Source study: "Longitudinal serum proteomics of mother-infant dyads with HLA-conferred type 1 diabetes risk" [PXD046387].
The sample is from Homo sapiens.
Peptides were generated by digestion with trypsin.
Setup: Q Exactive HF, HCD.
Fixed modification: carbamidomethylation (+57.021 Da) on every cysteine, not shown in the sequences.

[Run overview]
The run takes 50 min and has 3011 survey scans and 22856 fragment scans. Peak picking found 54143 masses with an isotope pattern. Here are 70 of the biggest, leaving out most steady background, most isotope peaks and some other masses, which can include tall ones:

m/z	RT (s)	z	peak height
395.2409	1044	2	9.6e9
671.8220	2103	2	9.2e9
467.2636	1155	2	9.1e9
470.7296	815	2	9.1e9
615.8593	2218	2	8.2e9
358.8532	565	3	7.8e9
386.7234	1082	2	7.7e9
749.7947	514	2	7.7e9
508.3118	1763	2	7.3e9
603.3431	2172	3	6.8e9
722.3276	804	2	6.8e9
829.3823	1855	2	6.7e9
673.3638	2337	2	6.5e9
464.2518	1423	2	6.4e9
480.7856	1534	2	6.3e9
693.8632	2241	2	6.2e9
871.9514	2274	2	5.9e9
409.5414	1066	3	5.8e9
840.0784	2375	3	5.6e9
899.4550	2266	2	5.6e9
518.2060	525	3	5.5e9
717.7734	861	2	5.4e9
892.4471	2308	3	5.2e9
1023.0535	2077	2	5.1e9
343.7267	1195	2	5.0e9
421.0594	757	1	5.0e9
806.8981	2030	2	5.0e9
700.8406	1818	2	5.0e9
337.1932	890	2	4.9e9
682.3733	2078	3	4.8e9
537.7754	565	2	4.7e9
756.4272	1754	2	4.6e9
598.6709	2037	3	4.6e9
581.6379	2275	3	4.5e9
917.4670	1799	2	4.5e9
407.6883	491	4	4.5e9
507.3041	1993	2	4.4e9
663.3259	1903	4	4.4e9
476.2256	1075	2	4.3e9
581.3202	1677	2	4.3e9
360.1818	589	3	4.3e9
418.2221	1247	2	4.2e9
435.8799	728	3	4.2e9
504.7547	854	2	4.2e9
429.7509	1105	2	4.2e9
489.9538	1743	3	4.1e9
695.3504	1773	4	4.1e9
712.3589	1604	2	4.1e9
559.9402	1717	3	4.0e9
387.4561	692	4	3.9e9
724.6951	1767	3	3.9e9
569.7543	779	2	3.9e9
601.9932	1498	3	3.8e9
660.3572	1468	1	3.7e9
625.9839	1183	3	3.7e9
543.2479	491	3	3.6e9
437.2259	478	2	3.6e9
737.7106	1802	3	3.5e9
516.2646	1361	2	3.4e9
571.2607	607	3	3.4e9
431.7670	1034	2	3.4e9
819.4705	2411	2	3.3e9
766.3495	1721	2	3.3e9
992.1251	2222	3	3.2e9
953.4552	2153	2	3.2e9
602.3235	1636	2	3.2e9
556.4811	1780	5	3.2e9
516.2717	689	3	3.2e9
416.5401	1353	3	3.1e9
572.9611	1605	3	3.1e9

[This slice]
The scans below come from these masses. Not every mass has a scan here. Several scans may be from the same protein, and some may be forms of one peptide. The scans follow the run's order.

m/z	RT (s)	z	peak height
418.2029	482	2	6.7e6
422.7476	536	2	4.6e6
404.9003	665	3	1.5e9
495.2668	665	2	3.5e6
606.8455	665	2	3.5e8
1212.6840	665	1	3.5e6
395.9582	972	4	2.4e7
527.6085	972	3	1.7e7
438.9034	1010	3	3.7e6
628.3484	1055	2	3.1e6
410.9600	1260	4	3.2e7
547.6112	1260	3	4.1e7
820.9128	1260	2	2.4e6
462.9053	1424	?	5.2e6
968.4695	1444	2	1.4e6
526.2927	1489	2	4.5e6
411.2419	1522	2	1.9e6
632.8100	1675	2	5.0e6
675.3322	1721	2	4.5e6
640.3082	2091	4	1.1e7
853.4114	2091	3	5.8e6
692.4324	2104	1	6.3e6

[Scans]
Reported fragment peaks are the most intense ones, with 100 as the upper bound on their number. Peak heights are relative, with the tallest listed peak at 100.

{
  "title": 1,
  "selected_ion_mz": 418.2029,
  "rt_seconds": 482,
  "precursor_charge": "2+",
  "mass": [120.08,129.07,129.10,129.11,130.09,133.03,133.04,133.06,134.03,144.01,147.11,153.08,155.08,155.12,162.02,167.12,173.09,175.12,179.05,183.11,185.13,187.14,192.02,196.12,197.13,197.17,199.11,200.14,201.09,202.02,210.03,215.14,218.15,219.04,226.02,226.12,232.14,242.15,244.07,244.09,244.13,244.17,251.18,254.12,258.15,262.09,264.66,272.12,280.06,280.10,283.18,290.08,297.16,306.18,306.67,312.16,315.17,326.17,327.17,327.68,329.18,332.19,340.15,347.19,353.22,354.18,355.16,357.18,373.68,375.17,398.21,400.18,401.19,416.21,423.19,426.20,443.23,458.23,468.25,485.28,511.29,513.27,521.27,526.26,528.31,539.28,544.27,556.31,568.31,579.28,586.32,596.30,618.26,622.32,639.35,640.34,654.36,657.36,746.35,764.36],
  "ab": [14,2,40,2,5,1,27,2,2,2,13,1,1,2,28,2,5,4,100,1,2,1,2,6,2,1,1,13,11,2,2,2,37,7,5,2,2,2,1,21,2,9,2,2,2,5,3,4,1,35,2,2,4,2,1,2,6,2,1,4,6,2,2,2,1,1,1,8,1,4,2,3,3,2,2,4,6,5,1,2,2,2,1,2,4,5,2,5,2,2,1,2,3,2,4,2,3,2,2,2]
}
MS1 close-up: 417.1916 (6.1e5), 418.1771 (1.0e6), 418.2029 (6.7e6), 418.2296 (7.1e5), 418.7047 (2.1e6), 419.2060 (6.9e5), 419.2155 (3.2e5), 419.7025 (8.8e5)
What each peak is: C(cam) immonium = 133.04, y1 = 179.05, b2-NH3 = 183.11, b2 = 200.14, y2-H2O = 262.09, y2 = 280.10, b3-H2O = 297.16, b3 = 315.17, b6++ = 329.18, internal DQL = 357.18, y6-H2O++ = 373.68, y3-H2O = 375.17, b4-NH3 = 426.20, b4 = 443.23, internal DQLT = 458.23, a5 = 528.31, b5-NH3 = 539.28, b5 = 556.31, y5-H2O = 618.26, b6-H2O = 639.35, b6 = 657.36, y6-H2O = 746.35, y6 = 764.36
Suggested sequence: AKDQLTC
Posterior probability: 0.99
From: Complement C3 (C3, P01024)

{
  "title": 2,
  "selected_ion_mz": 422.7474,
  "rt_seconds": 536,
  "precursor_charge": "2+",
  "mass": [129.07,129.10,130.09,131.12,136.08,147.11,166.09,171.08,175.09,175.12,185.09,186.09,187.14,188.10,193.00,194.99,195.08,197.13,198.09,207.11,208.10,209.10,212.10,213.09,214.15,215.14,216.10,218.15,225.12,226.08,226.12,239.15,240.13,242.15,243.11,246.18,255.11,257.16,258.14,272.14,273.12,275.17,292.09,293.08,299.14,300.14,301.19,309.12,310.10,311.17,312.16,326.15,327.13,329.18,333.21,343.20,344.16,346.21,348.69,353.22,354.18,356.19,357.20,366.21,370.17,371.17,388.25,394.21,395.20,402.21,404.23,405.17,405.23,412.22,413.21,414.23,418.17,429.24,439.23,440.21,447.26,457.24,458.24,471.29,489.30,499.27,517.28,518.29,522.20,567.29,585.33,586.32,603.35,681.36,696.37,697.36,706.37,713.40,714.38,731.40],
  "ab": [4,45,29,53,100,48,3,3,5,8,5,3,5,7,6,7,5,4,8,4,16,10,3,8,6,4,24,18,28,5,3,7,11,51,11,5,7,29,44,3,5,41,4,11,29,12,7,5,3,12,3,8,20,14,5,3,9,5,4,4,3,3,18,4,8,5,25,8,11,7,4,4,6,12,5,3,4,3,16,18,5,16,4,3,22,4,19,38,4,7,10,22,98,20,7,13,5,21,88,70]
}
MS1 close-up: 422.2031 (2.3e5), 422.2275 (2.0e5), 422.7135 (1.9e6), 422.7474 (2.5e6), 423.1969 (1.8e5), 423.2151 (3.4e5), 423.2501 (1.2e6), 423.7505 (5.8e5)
What each peak is: y1-H2O = 129.10, y1-NH3 = 130.09, y1 = 147.11, internal TL-CO = 187.14, internal NT-CO = 188.10, internal TL-H2O = 197.13, internal NT-H2O = 198.09, a2 = 214.15, internal TL = 215.14, internal NT = 216.10, b2-NH3 = 225.12, b2 = 242.15, internal QN = 243.11, y2-H2O = 257.16, y2-NH3 = 258.14, y2 = 275.17, internal NTL-H2O = 311.17, internal QNT-H2O = 326.15, internal NTL = 329.18, internal TLQ = 343.20, internal QNT = 344.16, b3 = 356.19, y6-H2O++ = 357.20, y6++ = 366.21, y3 = 388.25, p-NH3++ = 414.23, a4 = 429.24, b4-H2O = 439.23, b4-NH3 = 440.21, b4 = 457.24, y4-H2O = 471.29, y4 = 489.30, y5-H2O = 585.33, y5-NH3 = 586.32, y5 = 603.35, b6-NH3 = 681.36, y6-H2O = 713.40, y6-NH3 = 714.38, y6 = 731.40
Suggested sequence: IQNTLQK
Posterior probability: 0.99
From: Coagulation factor XI (F11, P03951)

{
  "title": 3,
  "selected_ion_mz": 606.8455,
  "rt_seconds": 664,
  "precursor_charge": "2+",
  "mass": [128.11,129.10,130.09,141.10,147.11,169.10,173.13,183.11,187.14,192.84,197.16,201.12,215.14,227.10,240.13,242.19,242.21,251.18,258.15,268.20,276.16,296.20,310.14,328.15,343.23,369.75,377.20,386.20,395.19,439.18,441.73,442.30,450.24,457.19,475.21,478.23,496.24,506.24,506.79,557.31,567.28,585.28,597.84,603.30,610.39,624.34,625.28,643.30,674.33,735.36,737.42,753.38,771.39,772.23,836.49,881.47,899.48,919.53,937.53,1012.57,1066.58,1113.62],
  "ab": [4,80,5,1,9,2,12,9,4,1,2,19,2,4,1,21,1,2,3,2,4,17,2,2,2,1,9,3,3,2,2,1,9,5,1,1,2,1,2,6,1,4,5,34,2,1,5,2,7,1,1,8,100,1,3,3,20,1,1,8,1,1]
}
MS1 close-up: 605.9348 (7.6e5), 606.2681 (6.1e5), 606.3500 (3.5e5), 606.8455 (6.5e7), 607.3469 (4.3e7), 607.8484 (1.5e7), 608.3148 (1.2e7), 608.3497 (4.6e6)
What each peak is: y1-H2O = 129.10, y1-NH3 = 130.09, internal PA-CO = 141.10, y1 = 147.11, internal PA = 169.10, a2 = 173.13, b2-H2O = 183.11, internal TI-CO = 187.14, b2 = 201.12, internal TI = 215.14, internal PE = 227.10, internal IK = 242.19, y2-H2O = 258.15, y2 = 276.16, b3-H2O = 296.20, internal PET-H2O = 310.14, internal PET = 328.15, internal TIK = 343.23, y3 = 377.20, y7++ = 386.20, internal PAPE = 395.19, y8-NH3++ = 441.73, b4 = 442.30, y8++ = 450.24, internal PETE = 457.19, internal PAPET = 496.24, y4 = 506.24, y9++ = 506.79, y10++ = 557.31, y5-H2O = 585.28, p-H2O++ = 597.84, y5 = 603.30, b6 = 610.39, internal PAPETE = 625.28, y6 = 674.33, y7-H2O = 753.38, y7 = 771.39, b8 = 836.49, y8-H2O = 881.47, y8 = 899.48, b9-H2O = 919.53, b9 = 937.53, y9 = 1012.57, b10 = 1066.58, y10 = 1113.62
Suggested sequence: VTIKPAPETEK
Posterior probability: 0.99
From: Complement C3 (C3, P01024)

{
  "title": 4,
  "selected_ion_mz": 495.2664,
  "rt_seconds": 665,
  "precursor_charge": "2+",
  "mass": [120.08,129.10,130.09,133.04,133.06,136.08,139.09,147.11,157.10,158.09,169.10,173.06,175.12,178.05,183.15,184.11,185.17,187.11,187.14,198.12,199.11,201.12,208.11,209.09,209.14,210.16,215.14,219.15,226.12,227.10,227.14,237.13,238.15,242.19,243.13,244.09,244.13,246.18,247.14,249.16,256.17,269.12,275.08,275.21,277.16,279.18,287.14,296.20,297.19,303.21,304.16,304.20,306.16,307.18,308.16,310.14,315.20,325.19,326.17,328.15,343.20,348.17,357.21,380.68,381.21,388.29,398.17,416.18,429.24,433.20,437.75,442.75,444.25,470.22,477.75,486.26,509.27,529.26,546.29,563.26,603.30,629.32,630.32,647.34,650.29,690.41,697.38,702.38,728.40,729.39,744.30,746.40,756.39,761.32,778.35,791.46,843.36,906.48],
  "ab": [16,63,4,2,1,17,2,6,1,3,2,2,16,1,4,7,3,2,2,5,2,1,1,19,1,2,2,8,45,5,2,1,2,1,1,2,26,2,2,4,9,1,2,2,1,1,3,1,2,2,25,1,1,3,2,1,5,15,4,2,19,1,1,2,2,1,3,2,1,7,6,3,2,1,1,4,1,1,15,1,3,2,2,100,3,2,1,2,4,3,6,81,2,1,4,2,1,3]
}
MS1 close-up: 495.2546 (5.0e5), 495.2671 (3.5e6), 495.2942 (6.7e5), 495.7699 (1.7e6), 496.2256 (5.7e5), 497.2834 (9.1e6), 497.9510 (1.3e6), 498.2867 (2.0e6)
What each peak is: y1-NH3 = 158.09, y1 = 175.12, internal TL-CO = 187.14, internal VT = 201.12, internal TL = 215.14, b2-H2O = 226.12, b2-NH3 = 227.10, internal LE = 243.13, b2 = 244.13, y2-NH3 = 287.14, y2 = 304.16, a3 = 315.20, b3-H2O = 325.19, b3-NH3 = 326.17, b3 = 343.20, y3-NH3 = 416.18, y7-NH3++ = 429.24, y3 = 433.20, y7++ = 437.75, b4 = 444.25, p-H2O++ = 486.26, y4-NH3 = 529.26, y4 = 546.29, y5-H2O = 629.32, y5 = 647.34, y6 = 746.40
Suggested sequence: DKVTLEER
Posterior probability: 0.99
From: Complement C3 (C3, P01024)

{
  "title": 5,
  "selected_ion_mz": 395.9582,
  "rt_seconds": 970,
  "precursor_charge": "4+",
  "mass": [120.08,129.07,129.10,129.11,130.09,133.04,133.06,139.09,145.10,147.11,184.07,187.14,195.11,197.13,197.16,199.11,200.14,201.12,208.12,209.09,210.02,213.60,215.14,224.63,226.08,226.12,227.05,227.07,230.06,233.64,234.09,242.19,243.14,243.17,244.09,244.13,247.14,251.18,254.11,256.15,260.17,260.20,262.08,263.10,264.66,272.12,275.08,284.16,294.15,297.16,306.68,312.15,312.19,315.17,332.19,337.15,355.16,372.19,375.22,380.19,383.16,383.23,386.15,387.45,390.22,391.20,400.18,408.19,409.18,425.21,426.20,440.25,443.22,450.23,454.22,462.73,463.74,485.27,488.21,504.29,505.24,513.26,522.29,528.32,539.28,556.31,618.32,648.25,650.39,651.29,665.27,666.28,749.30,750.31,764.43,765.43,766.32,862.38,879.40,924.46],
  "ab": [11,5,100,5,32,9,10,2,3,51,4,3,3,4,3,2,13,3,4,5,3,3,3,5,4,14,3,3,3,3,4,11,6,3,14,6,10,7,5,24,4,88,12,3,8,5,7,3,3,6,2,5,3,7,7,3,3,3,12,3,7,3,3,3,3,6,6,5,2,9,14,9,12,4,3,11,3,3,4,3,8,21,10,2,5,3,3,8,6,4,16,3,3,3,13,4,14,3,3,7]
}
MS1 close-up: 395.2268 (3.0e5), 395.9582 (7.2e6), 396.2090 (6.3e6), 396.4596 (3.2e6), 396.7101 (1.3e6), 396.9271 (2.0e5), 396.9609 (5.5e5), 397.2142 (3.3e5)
Compared with scan 1, this peptide measures about 745.41 Da heavier. Shared peaks include that scan's b2, b3, b4 and b5. Shifted by that mass: that scan's y1 to 924.46 (y7 here).
What each peak is: F immonium = 120.08, y1-H2O = 129.10, y1-NH3 = 130.09, C(cam) immonium = 133.04, y1 = 147.11, internal LT-CO = 187.14, internal LT-H2O = 197.13, b2 = 200.14, b4-NH3++ = 213.60, internal LT = 215.14, internal TC-CO = 234.09, y2-H2O = 242.19, internal NK = 243.14, y2-NH3 = 243.17, internal DQ = 244.09, internal KD = 244.13, y2 = 260.20, internal TC = 262.08, internal FD = 263.10, internal CN = 275.08, b3-H2O = 297.16, b3 = 315.17, y3 = 375.22, internal KFD = 391.20, b4-H2O = 425.21, b4-NH3 = 426.20, b4 = 443.22, y7-NH3++ = 454.22, y7++ = 462.73, internal KDQL = 485.27, y4-H2O = 504.29, internal NKFD = 505.24, y8++ = 513.26, y4 = 522.29, a5 = 528.32, b5-NH3 = 539.28, b5 = 556.31, y5 = 650.39, y6 = 764.43, y7 = 924.46
Suggested sequence: AKDQLTCNKFDLK
Posterior probability: 0.99
From: Complement C3 (C3, P01024)

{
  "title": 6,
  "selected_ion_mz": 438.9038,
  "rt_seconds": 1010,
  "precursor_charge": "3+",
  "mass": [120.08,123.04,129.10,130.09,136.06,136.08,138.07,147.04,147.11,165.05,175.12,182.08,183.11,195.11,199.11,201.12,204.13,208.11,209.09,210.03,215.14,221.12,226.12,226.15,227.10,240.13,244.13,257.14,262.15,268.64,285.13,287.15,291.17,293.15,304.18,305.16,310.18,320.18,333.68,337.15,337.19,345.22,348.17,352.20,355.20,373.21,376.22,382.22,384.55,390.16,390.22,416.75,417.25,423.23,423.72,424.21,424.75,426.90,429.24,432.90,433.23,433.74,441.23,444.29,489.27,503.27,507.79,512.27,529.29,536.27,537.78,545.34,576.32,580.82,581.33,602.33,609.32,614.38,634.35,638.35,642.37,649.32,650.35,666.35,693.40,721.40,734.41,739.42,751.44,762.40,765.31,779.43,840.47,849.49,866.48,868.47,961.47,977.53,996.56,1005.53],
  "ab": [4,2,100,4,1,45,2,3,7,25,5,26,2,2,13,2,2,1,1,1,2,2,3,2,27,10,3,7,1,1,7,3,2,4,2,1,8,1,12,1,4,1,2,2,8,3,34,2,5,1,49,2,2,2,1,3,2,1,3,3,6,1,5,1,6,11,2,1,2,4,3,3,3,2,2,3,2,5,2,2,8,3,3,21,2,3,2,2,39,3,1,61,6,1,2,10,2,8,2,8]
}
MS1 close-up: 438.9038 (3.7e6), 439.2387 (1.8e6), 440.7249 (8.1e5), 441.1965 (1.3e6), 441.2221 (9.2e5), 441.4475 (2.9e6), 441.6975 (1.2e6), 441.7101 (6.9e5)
What each peak is: F immonium = 120.08, Y immonium = 136.08, y1 = 182.08, internal PE-CO = 199.11, internal PE-H2O = 209.09, b3++ = 221.12, internal PAG = 226.12, internal PE = 227.10, a2 = 257.14, y4++ = 268.64, b2 = 285.13, y2-NH3 = 293.15, internal FR = 304.18, b5++ = 305.16, y2 = 310.18, b6++ = 333.68, internal PEK-H2O = 337.19, internal PEK = 355.20, b7++ = 390.22, b3-NH3 = 424.21, p-H2O+++ = 432.90, p-NH3+++ = 433.23, b3 = 441.23, b9++ = 503.27, y4 = 536.27, a5 = 581.33, b5 = 609.32, a6 = 638.35, b6-NH3 = 649.32, b6 = 666.35, a7 = 751.44, b7-NH3 = 762.40, b7 = 779.43, a9 = 977.53, b9 = 1005.53
Suggested sequence: HFRPAGLPEKY
Posterior probability: 0.99
From: Serum amyloid A-1 protein (SAA1, P0DJI8) (or a close relative)

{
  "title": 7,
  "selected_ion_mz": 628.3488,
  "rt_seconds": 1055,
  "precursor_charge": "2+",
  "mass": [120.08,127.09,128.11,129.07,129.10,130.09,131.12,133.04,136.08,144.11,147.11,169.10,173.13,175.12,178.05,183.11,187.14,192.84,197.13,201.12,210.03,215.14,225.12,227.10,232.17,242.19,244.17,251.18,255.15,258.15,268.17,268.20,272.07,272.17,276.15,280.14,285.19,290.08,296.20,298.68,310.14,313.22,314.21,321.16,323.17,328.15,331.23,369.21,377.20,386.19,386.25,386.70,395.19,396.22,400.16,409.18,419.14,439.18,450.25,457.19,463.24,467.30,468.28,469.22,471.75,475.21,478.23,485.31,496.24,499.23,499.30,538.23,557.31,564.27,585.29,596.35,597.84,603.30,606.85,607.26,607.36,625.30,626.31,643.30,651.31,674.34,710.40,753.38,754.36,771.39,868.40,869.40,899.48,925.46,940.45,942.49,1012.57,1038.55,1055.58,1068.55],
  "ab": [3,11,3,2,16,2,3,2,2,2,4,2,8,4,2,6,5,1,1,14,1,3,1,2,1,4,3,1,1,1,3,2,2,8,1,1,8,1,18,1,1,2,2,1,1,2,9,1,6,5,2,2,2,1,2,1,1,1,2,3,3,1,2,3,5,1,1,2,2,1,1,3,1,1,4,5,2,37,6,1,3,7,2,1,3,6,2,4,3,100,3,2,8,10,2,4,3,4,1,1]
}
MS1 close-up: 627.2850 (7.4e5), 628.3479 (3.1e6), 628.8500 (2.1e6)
Compared with scan 3, the neutral mass is about 43.01 Da heavier. Recurring here: that scan's b2, y1, y2, y3, y5, y6, y7 and y7++. Moved by the same mass, divided by the ion's charge: scan 3's b4 to 485.31, y8 to 942.49, y8++ to 471.75, y9 to 1055.58.
What each peak is: y1-H2O = 129.10, y1-NH3 = 130.09, y1 = 147.11, internal PA = 169.10, a2 = 173.13, b2-H2O = 183.11, internal TI-CO = 187.14, internal TI-H2O = 197.13, b2 = 201.12, internal TI = 215.14, internal PE = 227.10, y2-H2O = 258.15, y2 = 276.15, internal IK(+43.01) = 285.19, b3-H2O = 296.20, b3 = 314.21, y3 = 377.20, y7++ = 386.19, internal PAPE = 395.19, internal PETE = 457.19, y8-NH3++ = 463.24, b4-H2O = 467.30, b4-NH3 = 468.28, y8++ = 471.75, b4 = 485.31, y5-H2O = 585.29, y5 = 603.30, y6 = 674.34, y7-H2O = 753.38, y7-NH3 = 754.36, y7 = 771.39, y8-NH3 = 925.46, y8 = 942.49, y9-NH3 = 1038.55, y9 = 1055.58
Suggested sequence: VTIK(+43.01)PAPETEK
Posterior probability: 0.90
From: Complement C3 (C3, P01024)

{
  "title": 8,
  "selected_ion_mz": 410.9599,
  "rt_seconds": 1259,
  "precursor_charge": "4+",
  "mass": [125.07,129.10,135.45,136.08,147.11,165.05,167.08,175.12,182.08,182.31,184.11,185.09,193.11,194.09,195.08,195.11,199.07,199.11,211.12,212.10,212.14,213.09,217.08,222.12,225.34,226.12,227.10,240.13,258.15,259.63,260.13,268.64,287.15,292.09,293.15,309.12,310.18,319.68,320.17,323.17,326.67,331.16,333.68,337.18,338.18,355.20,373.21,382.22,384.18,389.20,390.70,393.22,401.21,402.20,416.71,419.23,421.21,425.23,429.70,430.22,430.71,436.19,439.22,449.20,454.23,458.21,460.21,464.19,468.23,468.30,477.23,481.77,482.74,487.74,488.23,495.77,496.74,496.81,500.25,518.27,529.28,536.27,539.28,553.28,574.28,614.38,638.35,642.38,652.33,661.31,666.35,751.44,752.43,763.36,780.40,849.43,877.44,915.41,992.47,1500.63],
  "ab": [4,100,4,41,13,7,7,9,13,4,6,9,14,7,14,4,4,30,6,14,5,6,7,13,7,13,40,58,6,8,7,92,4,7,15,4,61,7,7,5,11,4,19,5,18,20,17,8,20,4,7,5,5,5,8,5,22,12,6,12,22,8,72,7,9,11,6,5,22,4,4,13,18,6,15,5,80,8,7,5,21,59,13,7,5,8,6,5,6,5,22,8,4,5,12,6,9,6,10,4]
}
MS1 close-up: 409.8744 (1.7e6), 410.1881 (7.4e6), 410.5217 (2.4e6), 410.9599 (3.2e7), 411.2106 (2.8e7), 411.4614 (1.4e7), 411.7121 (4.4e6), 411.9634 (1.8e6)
Against scan 6, this peptide measures about 326.12 Da heavier. The peaks in common include scan 6's y1, y2, y4 and y4++. Shifted by that mass, divided by the ion's charge: scan 6's b3++ to 384.18 (b6++ here), b5++ to 468.23 (b8++ here), b6 to 992.47 (b9 here), b6++ to 496.74 (b9++ here), b7++ to 553.28 (b10++ here).
What each peak is: Y immonium = 136.08, y1 = 182.08, internal PN-CO = 184.11, a2 = 185.09, b2-H2O = 195.08, internal PE-CO = 199.11, internal PN = 212.10, b2 = 213.09, internal PAG = 226.12, internal PE = 227.10, internal EK-H2O = 240.13, internal EK = 258.15, y4-H2O++ = 259.63, y4-NH3++ = 260.13, y4++ = 268.64, y2-NH3 = 293.15, b3-H2O = 309.12, y2 = 310.18, internal PEK-H2O = 337.18, internal PEK = 355.20, internal RPAG = 382.22, b6++ = 384.18, y3-H2O = 421.21, a4 = 436.19, y3 = 439.22, b4 = 464.19, b8++ = 468.23, b9-H2O++ = 487.74, b9-NH3++ = 488.23, b9++ = 496.74, y4 = 536.27, b10++ = 553.28, internal PNHFR = 652.33, b9 = 992.47
Suggested sequence: DPNHFRPAGLPEKY
Posterior probability: 0.99
From: Serum amyloid A-1 protein (SAA1, P0DJI8) (or a close relative)

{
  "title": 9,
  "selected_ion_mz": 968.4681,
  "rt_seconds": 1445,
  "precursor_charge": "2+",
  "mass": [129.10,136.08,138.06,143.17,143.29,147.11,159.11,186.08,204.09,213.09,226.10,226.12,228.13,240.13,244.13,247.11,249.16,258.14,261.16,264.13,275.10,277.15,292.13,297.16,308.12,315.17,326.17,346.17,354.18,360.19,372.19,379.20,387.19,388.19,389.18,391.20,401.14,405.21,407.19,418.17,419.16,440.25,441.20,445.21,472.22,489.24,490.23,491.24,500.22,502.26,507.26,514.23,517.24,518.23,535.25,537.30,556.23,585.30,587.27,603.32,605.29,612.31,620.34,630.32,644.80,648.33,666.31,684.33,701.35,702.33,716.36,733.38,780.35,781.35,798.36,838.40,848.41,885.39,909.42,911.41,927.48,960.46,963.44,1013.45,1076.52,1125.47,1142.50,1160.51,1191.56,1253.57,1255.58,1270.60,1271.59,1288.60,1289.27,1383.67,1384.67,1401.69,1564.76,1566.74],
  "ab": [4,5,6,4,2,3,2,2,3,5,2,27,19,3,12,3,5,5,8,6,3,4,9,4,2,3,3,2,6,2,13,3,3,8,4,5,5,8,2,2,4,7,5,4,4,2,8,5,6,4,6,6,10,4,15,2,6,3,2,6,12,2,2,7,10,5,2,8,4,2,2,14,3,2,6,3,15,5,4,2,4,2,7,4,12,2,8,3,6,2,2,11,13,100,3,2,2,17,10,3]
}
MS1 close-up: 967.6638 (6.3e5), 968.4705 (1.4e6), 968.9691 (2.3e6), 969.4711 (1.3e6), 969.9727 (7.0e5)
What each peak is: y1-H2O = 129.10, Y immonium = 136.08, y1 = 147.11, internal PD = 213.09, b3-H2O = 226.12, internal VQ = 228.13, b3 = 244.13, internal YL-CO = 249.16, y2-H2O = 258.14, internal QY-CO = 264.13, internal YL = 277.15, internal QY = 292.13, internal SVQ-H2O = 297.16, internal SVQ = 315.17, internal LPD = 326.17, b4-H2O = 354.18, b4 = 372.19, y3-NH3 = 387.19, internal VQY = 391.20, internal QYL = 405.21, internal PDLD = 441.20, internal DKNS = 445.21, y4 = 491.24, internal QYLP = 502.26, a5 = 507.26, b5-H2O = 517.24, b5-NH3 = 518.23, b5 = 535.25, internal PDLDD = 556.23, y5-H2O = 587.27, y5 = 605.29, a6 = 620.34, b6-H2O = 630.32, y11++ = 644.80, b6 = 648.33, y12++ = 701.35, y6-NH3 = 716.36, y6 = 733.38, y14-NH3++ = 838.40, y7 = 848.41, y8 = 963.44, y9 = 1076.52, y10 = 1191.56, y11-H2O = 1270.60, y11-NH3 = 1271.59, y11 = 1288.60, y12-H2O = 1383.67, y12-NH3 = 1384.67, y12 = 1401.69, y13 = 1564.76
Suggested sequence: GSVQYLPDLDDKNSQEK
Posterior probability: 0.99
From: Fetuin-B (FETUB, Q9UGM5)

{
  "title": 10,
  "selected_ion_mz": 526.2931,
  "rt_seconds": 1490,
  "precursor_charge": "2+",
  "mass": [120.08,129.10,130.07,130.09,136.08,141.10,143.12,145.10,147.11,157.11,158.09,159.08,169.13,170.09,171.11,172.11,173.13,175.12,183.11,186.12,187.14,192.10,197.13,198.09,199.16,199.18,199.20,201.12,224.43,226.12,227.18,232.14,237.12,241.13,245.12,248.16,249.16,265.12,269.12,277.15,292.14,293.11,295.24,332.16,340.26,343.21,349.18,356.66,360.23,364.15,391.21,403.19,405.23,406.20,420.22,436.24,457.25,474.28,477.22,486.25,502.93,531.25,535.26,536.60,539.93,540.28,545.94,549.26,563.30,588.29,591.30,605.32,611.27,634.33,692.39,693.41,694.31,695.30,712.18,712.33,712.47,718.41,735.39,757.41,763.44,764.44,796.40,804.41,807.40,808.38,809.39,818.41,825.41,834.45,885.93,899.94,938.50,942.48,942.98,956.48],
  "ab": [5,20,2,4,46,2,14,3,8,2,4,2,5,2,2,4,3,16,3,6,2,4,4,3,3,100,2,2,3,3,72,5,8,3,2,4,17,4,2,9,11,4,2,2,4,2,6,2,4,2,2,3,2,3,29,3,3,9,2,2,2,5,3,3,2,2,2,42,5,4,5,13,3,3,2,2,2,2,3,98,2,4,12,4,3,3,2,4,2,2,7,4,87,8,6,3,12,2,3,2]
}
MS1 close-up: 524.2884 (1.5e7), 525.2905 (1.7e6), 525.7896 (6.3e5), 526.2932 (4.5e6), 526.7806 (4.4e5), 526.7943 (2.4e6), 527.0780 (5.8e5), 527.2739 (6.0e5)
What each peak is: -
Suggested sequence: no reliable match

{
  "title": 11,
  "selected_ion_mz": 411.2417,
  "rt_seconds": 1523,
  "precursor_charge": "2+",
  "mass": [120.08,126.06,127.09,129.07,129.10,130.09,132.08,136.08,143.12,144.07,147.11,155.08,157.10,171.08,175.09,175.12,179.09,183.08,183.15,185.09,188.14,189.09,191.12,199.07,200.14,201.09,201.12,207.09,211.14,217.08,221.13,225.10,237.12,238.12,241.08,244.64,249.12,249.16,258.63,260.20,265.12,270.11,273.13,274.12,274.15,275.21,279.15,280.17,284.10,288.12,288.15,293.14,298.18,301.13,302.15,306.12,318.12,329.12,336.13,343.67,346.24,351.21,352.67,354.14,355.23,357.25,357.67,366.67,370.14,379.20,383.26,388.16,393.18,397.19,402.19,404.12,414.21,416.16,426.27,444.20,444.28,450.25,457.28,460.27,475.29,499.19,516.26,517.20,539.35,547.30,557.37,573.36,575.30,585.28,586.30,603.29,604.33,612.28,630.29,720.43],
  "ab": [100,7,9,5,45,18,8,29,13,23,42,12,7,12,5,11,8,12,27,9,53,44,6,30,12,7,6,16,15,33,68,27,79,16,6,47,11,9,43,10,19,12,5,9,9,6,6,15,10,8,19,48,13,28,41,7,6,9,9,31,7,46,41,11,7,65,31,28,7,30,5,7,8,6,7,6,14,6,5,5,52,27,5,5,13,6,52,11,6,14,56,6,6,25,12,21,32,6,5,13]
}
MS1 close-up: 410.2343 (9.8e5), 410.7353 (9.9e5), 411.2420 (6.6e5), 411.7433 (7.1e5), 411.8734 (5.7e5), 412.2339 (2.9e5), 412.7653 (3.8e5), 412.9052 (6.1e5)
What each peak is: -
Suggested sequence: no confident match

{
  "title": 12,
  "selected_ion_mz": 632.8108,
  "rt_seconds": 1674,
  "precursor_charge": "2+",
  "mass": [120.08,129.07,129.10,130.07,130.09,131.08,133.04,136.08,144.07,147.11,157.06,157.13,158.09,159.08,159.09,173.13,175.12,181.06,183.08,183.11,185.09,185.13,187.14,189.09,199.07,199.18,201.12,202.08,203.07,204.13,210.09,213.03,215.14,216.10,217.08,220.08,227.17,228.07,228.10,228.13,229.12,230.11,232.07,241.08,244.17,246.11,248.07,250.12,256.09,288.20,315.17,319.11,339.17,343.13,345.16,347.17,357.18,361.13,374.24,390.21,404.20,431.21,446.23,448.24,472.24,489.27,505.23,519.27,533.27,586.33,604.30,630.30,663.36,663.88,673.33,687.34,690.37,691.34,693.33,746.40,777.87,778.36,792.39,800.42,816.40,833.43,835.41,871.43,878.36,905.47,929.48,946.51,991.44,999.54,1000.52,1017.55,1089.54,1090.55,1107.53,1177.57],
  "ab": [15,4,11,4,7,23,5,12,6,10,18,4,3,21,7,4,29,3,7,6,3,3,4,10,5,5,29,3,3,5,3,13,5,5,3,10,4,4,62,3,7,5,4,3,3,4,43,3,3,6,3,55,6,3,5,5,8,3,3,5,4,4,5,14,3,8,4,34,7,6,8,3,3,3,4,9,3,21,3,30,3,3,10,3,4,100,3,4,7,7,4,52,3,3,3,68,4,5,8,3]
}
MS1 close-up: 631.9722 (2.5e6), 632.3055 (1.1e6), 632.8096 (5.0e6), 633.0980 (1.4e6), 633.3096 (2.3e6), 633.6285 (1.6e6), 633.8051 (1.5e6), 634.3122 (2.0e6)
What each peak is: C(cam) immonium = 133.04, internal AL-CO = 157.13, y1-NH3 = 158.09, internal LS-CO = 173.13, y1 = 175.12, internal LS-H2O = 183.11, internal AL = 185.13, internal LS = 201.12, internal SN = 202.08, a2 = 220.08, internal NL = 228.13, internal CA = 232.07, b2 = 248.07, y2 = 288.20, internal LSN = 315.17, b3 = 319.11, internal CAL = 345.16, y3-NH3 = 431.21, y3 = 448.24, y4 = 519.27, y6 = 746.40, y7-NH3 = 816.40, y7 = 833.43, y8-NH3 = 929.48, y8 = 946.51, y9-H2O = 999.54, y9-NH3 = 1000.52, y9 = 1017.55, y10 = 1177.57
Suggested sequence: SCALSNLACIR
Posterior probability: 0.99
From: Coagulation factor XI (F11, P03951)
Likely interfering peptide: DIQMTQSPSTLSASVGDR, 3+, precursor 631.64. Ions: b2 = 229.12, y3 = 347.17, b3 = 357.18, y5 = 533.27, y6 = 604.30, y7 = 691.34, y9 = 905.47

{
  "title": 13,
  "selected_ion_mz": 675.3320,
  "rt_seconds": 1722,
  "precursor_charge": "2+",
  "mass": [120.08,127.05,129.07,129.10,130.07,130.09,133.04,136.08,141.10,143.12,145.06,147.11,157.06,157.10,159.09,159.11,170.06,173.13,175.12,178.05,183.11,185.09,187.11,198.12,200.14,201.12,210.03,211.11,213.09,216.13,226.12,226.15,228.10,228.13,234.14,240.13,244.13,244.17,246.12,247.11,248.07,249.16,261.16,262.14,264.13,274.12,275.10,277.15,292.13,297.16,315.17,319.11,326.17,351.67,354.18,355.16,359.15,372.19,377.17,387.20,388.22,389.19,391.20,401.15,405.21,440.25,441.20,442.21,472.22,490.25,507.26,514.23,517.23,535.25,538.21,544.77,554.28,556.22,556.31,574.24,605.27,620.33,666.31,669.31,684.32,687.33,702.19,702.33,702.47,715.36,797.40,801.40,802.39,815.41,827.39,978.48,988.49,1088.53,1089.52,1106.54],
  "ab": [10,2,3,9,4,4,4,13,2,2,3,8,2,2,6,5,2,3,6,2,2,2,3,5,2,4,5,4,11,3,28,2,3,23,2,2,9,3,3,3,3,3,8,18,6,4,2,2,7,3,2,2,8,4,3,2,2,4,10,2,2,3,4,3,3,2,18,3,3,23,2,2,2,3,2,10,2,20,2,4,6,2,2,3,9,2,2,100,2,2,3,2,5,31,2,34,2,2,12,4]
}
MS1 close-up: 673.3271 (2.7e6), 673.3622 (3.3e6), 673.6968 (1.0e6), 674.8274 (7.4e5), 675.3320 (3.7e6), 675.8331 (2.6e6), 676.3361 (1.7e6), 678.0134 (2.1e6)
Relative to scan 9, this peptide measures about 586.27 Da lighter. Recurring here: that scan's b3, b4, b5 and y1. Moved by the same mass: scan 9's y7 to 262.14 (y2 here), y8 to 377.17 (y3 here), y9 to 490.25 (y4 here), y10 to 605.27 (y5 here), y11 to 702.33 (y6 here).
What each peak is: b2-H2O = 127.05, y1-H2O = 129.10, y1-NH3 = 130.09, Y immonium = 136.08, b2 = 145.06, y1 = 147.11, internal SV-CO = 159.11, internal PD-CO = 185.09, internal SV = 187.11, internal VQ-CO = 200.14, internal PD = 213.09, a3 = 216.13, b3-H2O = 226.12, internal VQ = 228.13, b3 = 244.13, internal YL-CO = 249.16, y2 = 262.14, internal QY-CO = 264.13, internal YL = 277.15, internal QY = 292.13, internal SVQ-H2O = 297.16, internal SVQ = 315.17, internal LPD = 326.17, y6++ = 351.67, b4-H2O = 354.18, b4-NH3 = 355.16, y3-H2O = 359.15, b4 = 372.19, y3 = 377.17, internal VQY = 391.20, internal QYL = 405.21, internal PDLD = 441.20, y4 = 490.25, b5 = 535.25, y9-H2O++ = 544.77, internal PDLDD = 556.22, y5 = 605.27, y6-H2O = 684.32, y6 = 702.33, y7-H2O = 797.40, y7 = 815.41, y8 = 978.48, b10 = 1088.53, y9-NH3 = 1089.52, y9 = 1106.54
Suggested sequence: GSVQYLPDLDDK
Posterior probability: 0.99
From: Fetuin-B (FETUB, Q9UGM5)

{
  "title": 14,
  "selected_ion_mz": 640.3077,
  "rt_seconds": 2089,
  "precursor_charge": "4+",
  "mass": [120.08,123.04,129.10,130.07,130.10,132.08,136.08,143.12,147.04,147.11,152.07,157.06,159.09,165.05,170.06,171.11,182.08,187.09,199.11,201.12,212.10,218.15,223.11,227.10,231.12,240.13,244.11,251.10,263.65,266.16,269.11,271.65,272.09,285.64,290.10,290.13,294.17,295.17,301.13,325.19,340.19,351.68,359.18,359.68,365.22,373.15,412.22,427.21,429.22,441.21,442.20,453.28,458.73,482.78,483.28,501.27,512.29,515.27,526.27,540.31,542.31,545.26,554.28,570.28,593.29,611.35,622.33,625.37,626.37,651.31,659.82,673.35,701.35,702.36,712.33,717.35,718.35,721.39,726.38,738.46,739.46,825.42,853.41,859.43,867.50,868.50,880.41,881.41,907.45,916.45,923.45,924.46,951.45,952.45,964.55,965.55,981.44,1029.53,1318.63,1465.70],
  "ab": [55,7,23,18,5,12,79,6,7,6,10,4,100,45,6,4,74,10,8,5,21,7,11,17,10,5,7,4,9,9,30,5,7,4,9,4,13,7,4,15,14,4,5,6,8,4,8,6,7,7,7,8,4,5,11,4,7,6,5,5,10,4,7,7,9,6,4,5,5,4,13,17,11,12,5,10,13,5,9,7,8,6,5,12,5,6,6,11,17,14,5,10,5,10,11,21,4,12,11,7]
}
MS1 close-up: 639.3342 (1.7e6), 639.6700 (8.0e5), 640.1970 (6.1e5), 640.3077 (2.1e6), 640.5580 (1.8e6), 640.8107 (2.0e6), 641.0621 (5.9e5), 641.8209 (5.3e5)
What each peak is: F immonium = 120.08, Y immonium = 136.08, internal GL-CO = 143.12, W immonium = 159.09, internal GL = 171.11, y1 = 182.08, internal LS = 201.12, internal PN = 212.10, internal WG = 244.11, y2-H2O = 251.10, b2 = 266.16, y2 = 269.11, internal SSD-H2O = 272.09, internal SSD = 290.10, internal HY = 301.13, internal PNL = 325.19, internal WGE = 373.15, internal GEKP = 412.22, b3 = 429.22, b7++ = 458.73, b8++ = 515.27, b4 = 542.31, y5 = 593.29, b11++ = 659.82, b5 = 673.35, y6 = 721.39, p+++ = 853.41, b6 = 859.43, y8 = 907.45, b7 = 916.45, b8 = 1029.53, b11 = 1318.63, b12 = 1465.70
Suggested sequence: KHYLMWGLSSDFWGEKPNLSY
Posterior probability: 0.99
From: Complement C3 (C3, P01024)

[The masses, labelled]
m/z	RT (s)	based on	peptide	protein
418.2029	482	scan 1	AKDQLTC	C3
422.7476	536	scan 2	IQNTLQK	F11
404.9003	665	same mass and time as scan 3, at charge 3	VTIKPAPETEK	C3
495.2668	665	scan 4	DKVTLEER	C3
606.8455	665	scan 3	VTIKPAPETEK	C3
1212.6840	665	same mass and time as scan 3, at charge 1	VTIKPAPETEK	C3
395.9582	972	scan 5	AKDQLTCNKFDLK	C3
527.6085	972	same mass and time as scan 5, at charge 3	AKDQLTCNKFDLK	C3
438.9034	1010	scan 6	HFRPAGLPEKY	SAA1 (or a close relative)
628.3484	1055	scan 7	VTIK(+43.01)PAPETEK	C3
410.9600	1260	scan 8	DPNHFRPAGLPEKY	SAA1 (or a close relative)
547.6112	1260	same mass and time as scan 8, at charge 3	DPNHFRPAGLPEKY	SAA1 (or a close relative)
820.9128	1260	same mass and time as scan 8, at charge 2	DPNHFRPAGLPEKY	SAA1 (or a close relative)
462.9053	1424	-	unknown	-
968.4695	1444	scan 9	GSVQYLPDLDDKNSQEK	FETUB
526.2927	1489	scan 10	unknown	-
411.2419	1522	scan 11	unknown	-
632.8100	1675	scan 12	SCALSNLACIR	F11
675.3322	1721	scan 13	GSVQYLPDLDDK	FETUB
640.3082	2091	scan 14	KHYLMWGLSSDFWGEKPNLSY	C3
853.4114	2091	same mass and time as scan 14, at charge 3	KHYLMWGLSSDFWGEKPNLSY	C3
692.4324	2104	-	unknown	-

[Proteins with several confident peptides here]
- Scans 1, 3, 4, 5, 7 and 14: 5 peptides of Complement C3 (C3, P01024). These scans cover residues 1352-1375, 1525-1532 and 1600-1620 of its 1663 residues.
- Scans 2 and 12: 2 peptides of Coagulation factor XI (F11, P03951). These scans cover residues 192-202 and 528-534 of its 625 residues.
- Scans 6 and 8: 2 peptides of Serum amyloid A-1 protein (SAA1, P0DJI8). These scans cover residues 109-122 of its 122 residues. Each could also come from a close relative.
- Scans 9 and 13: 2 peptides of Fetuin-B (FETUB, Q9UGM5). These scans cover residues 302-318 of its 382 residues.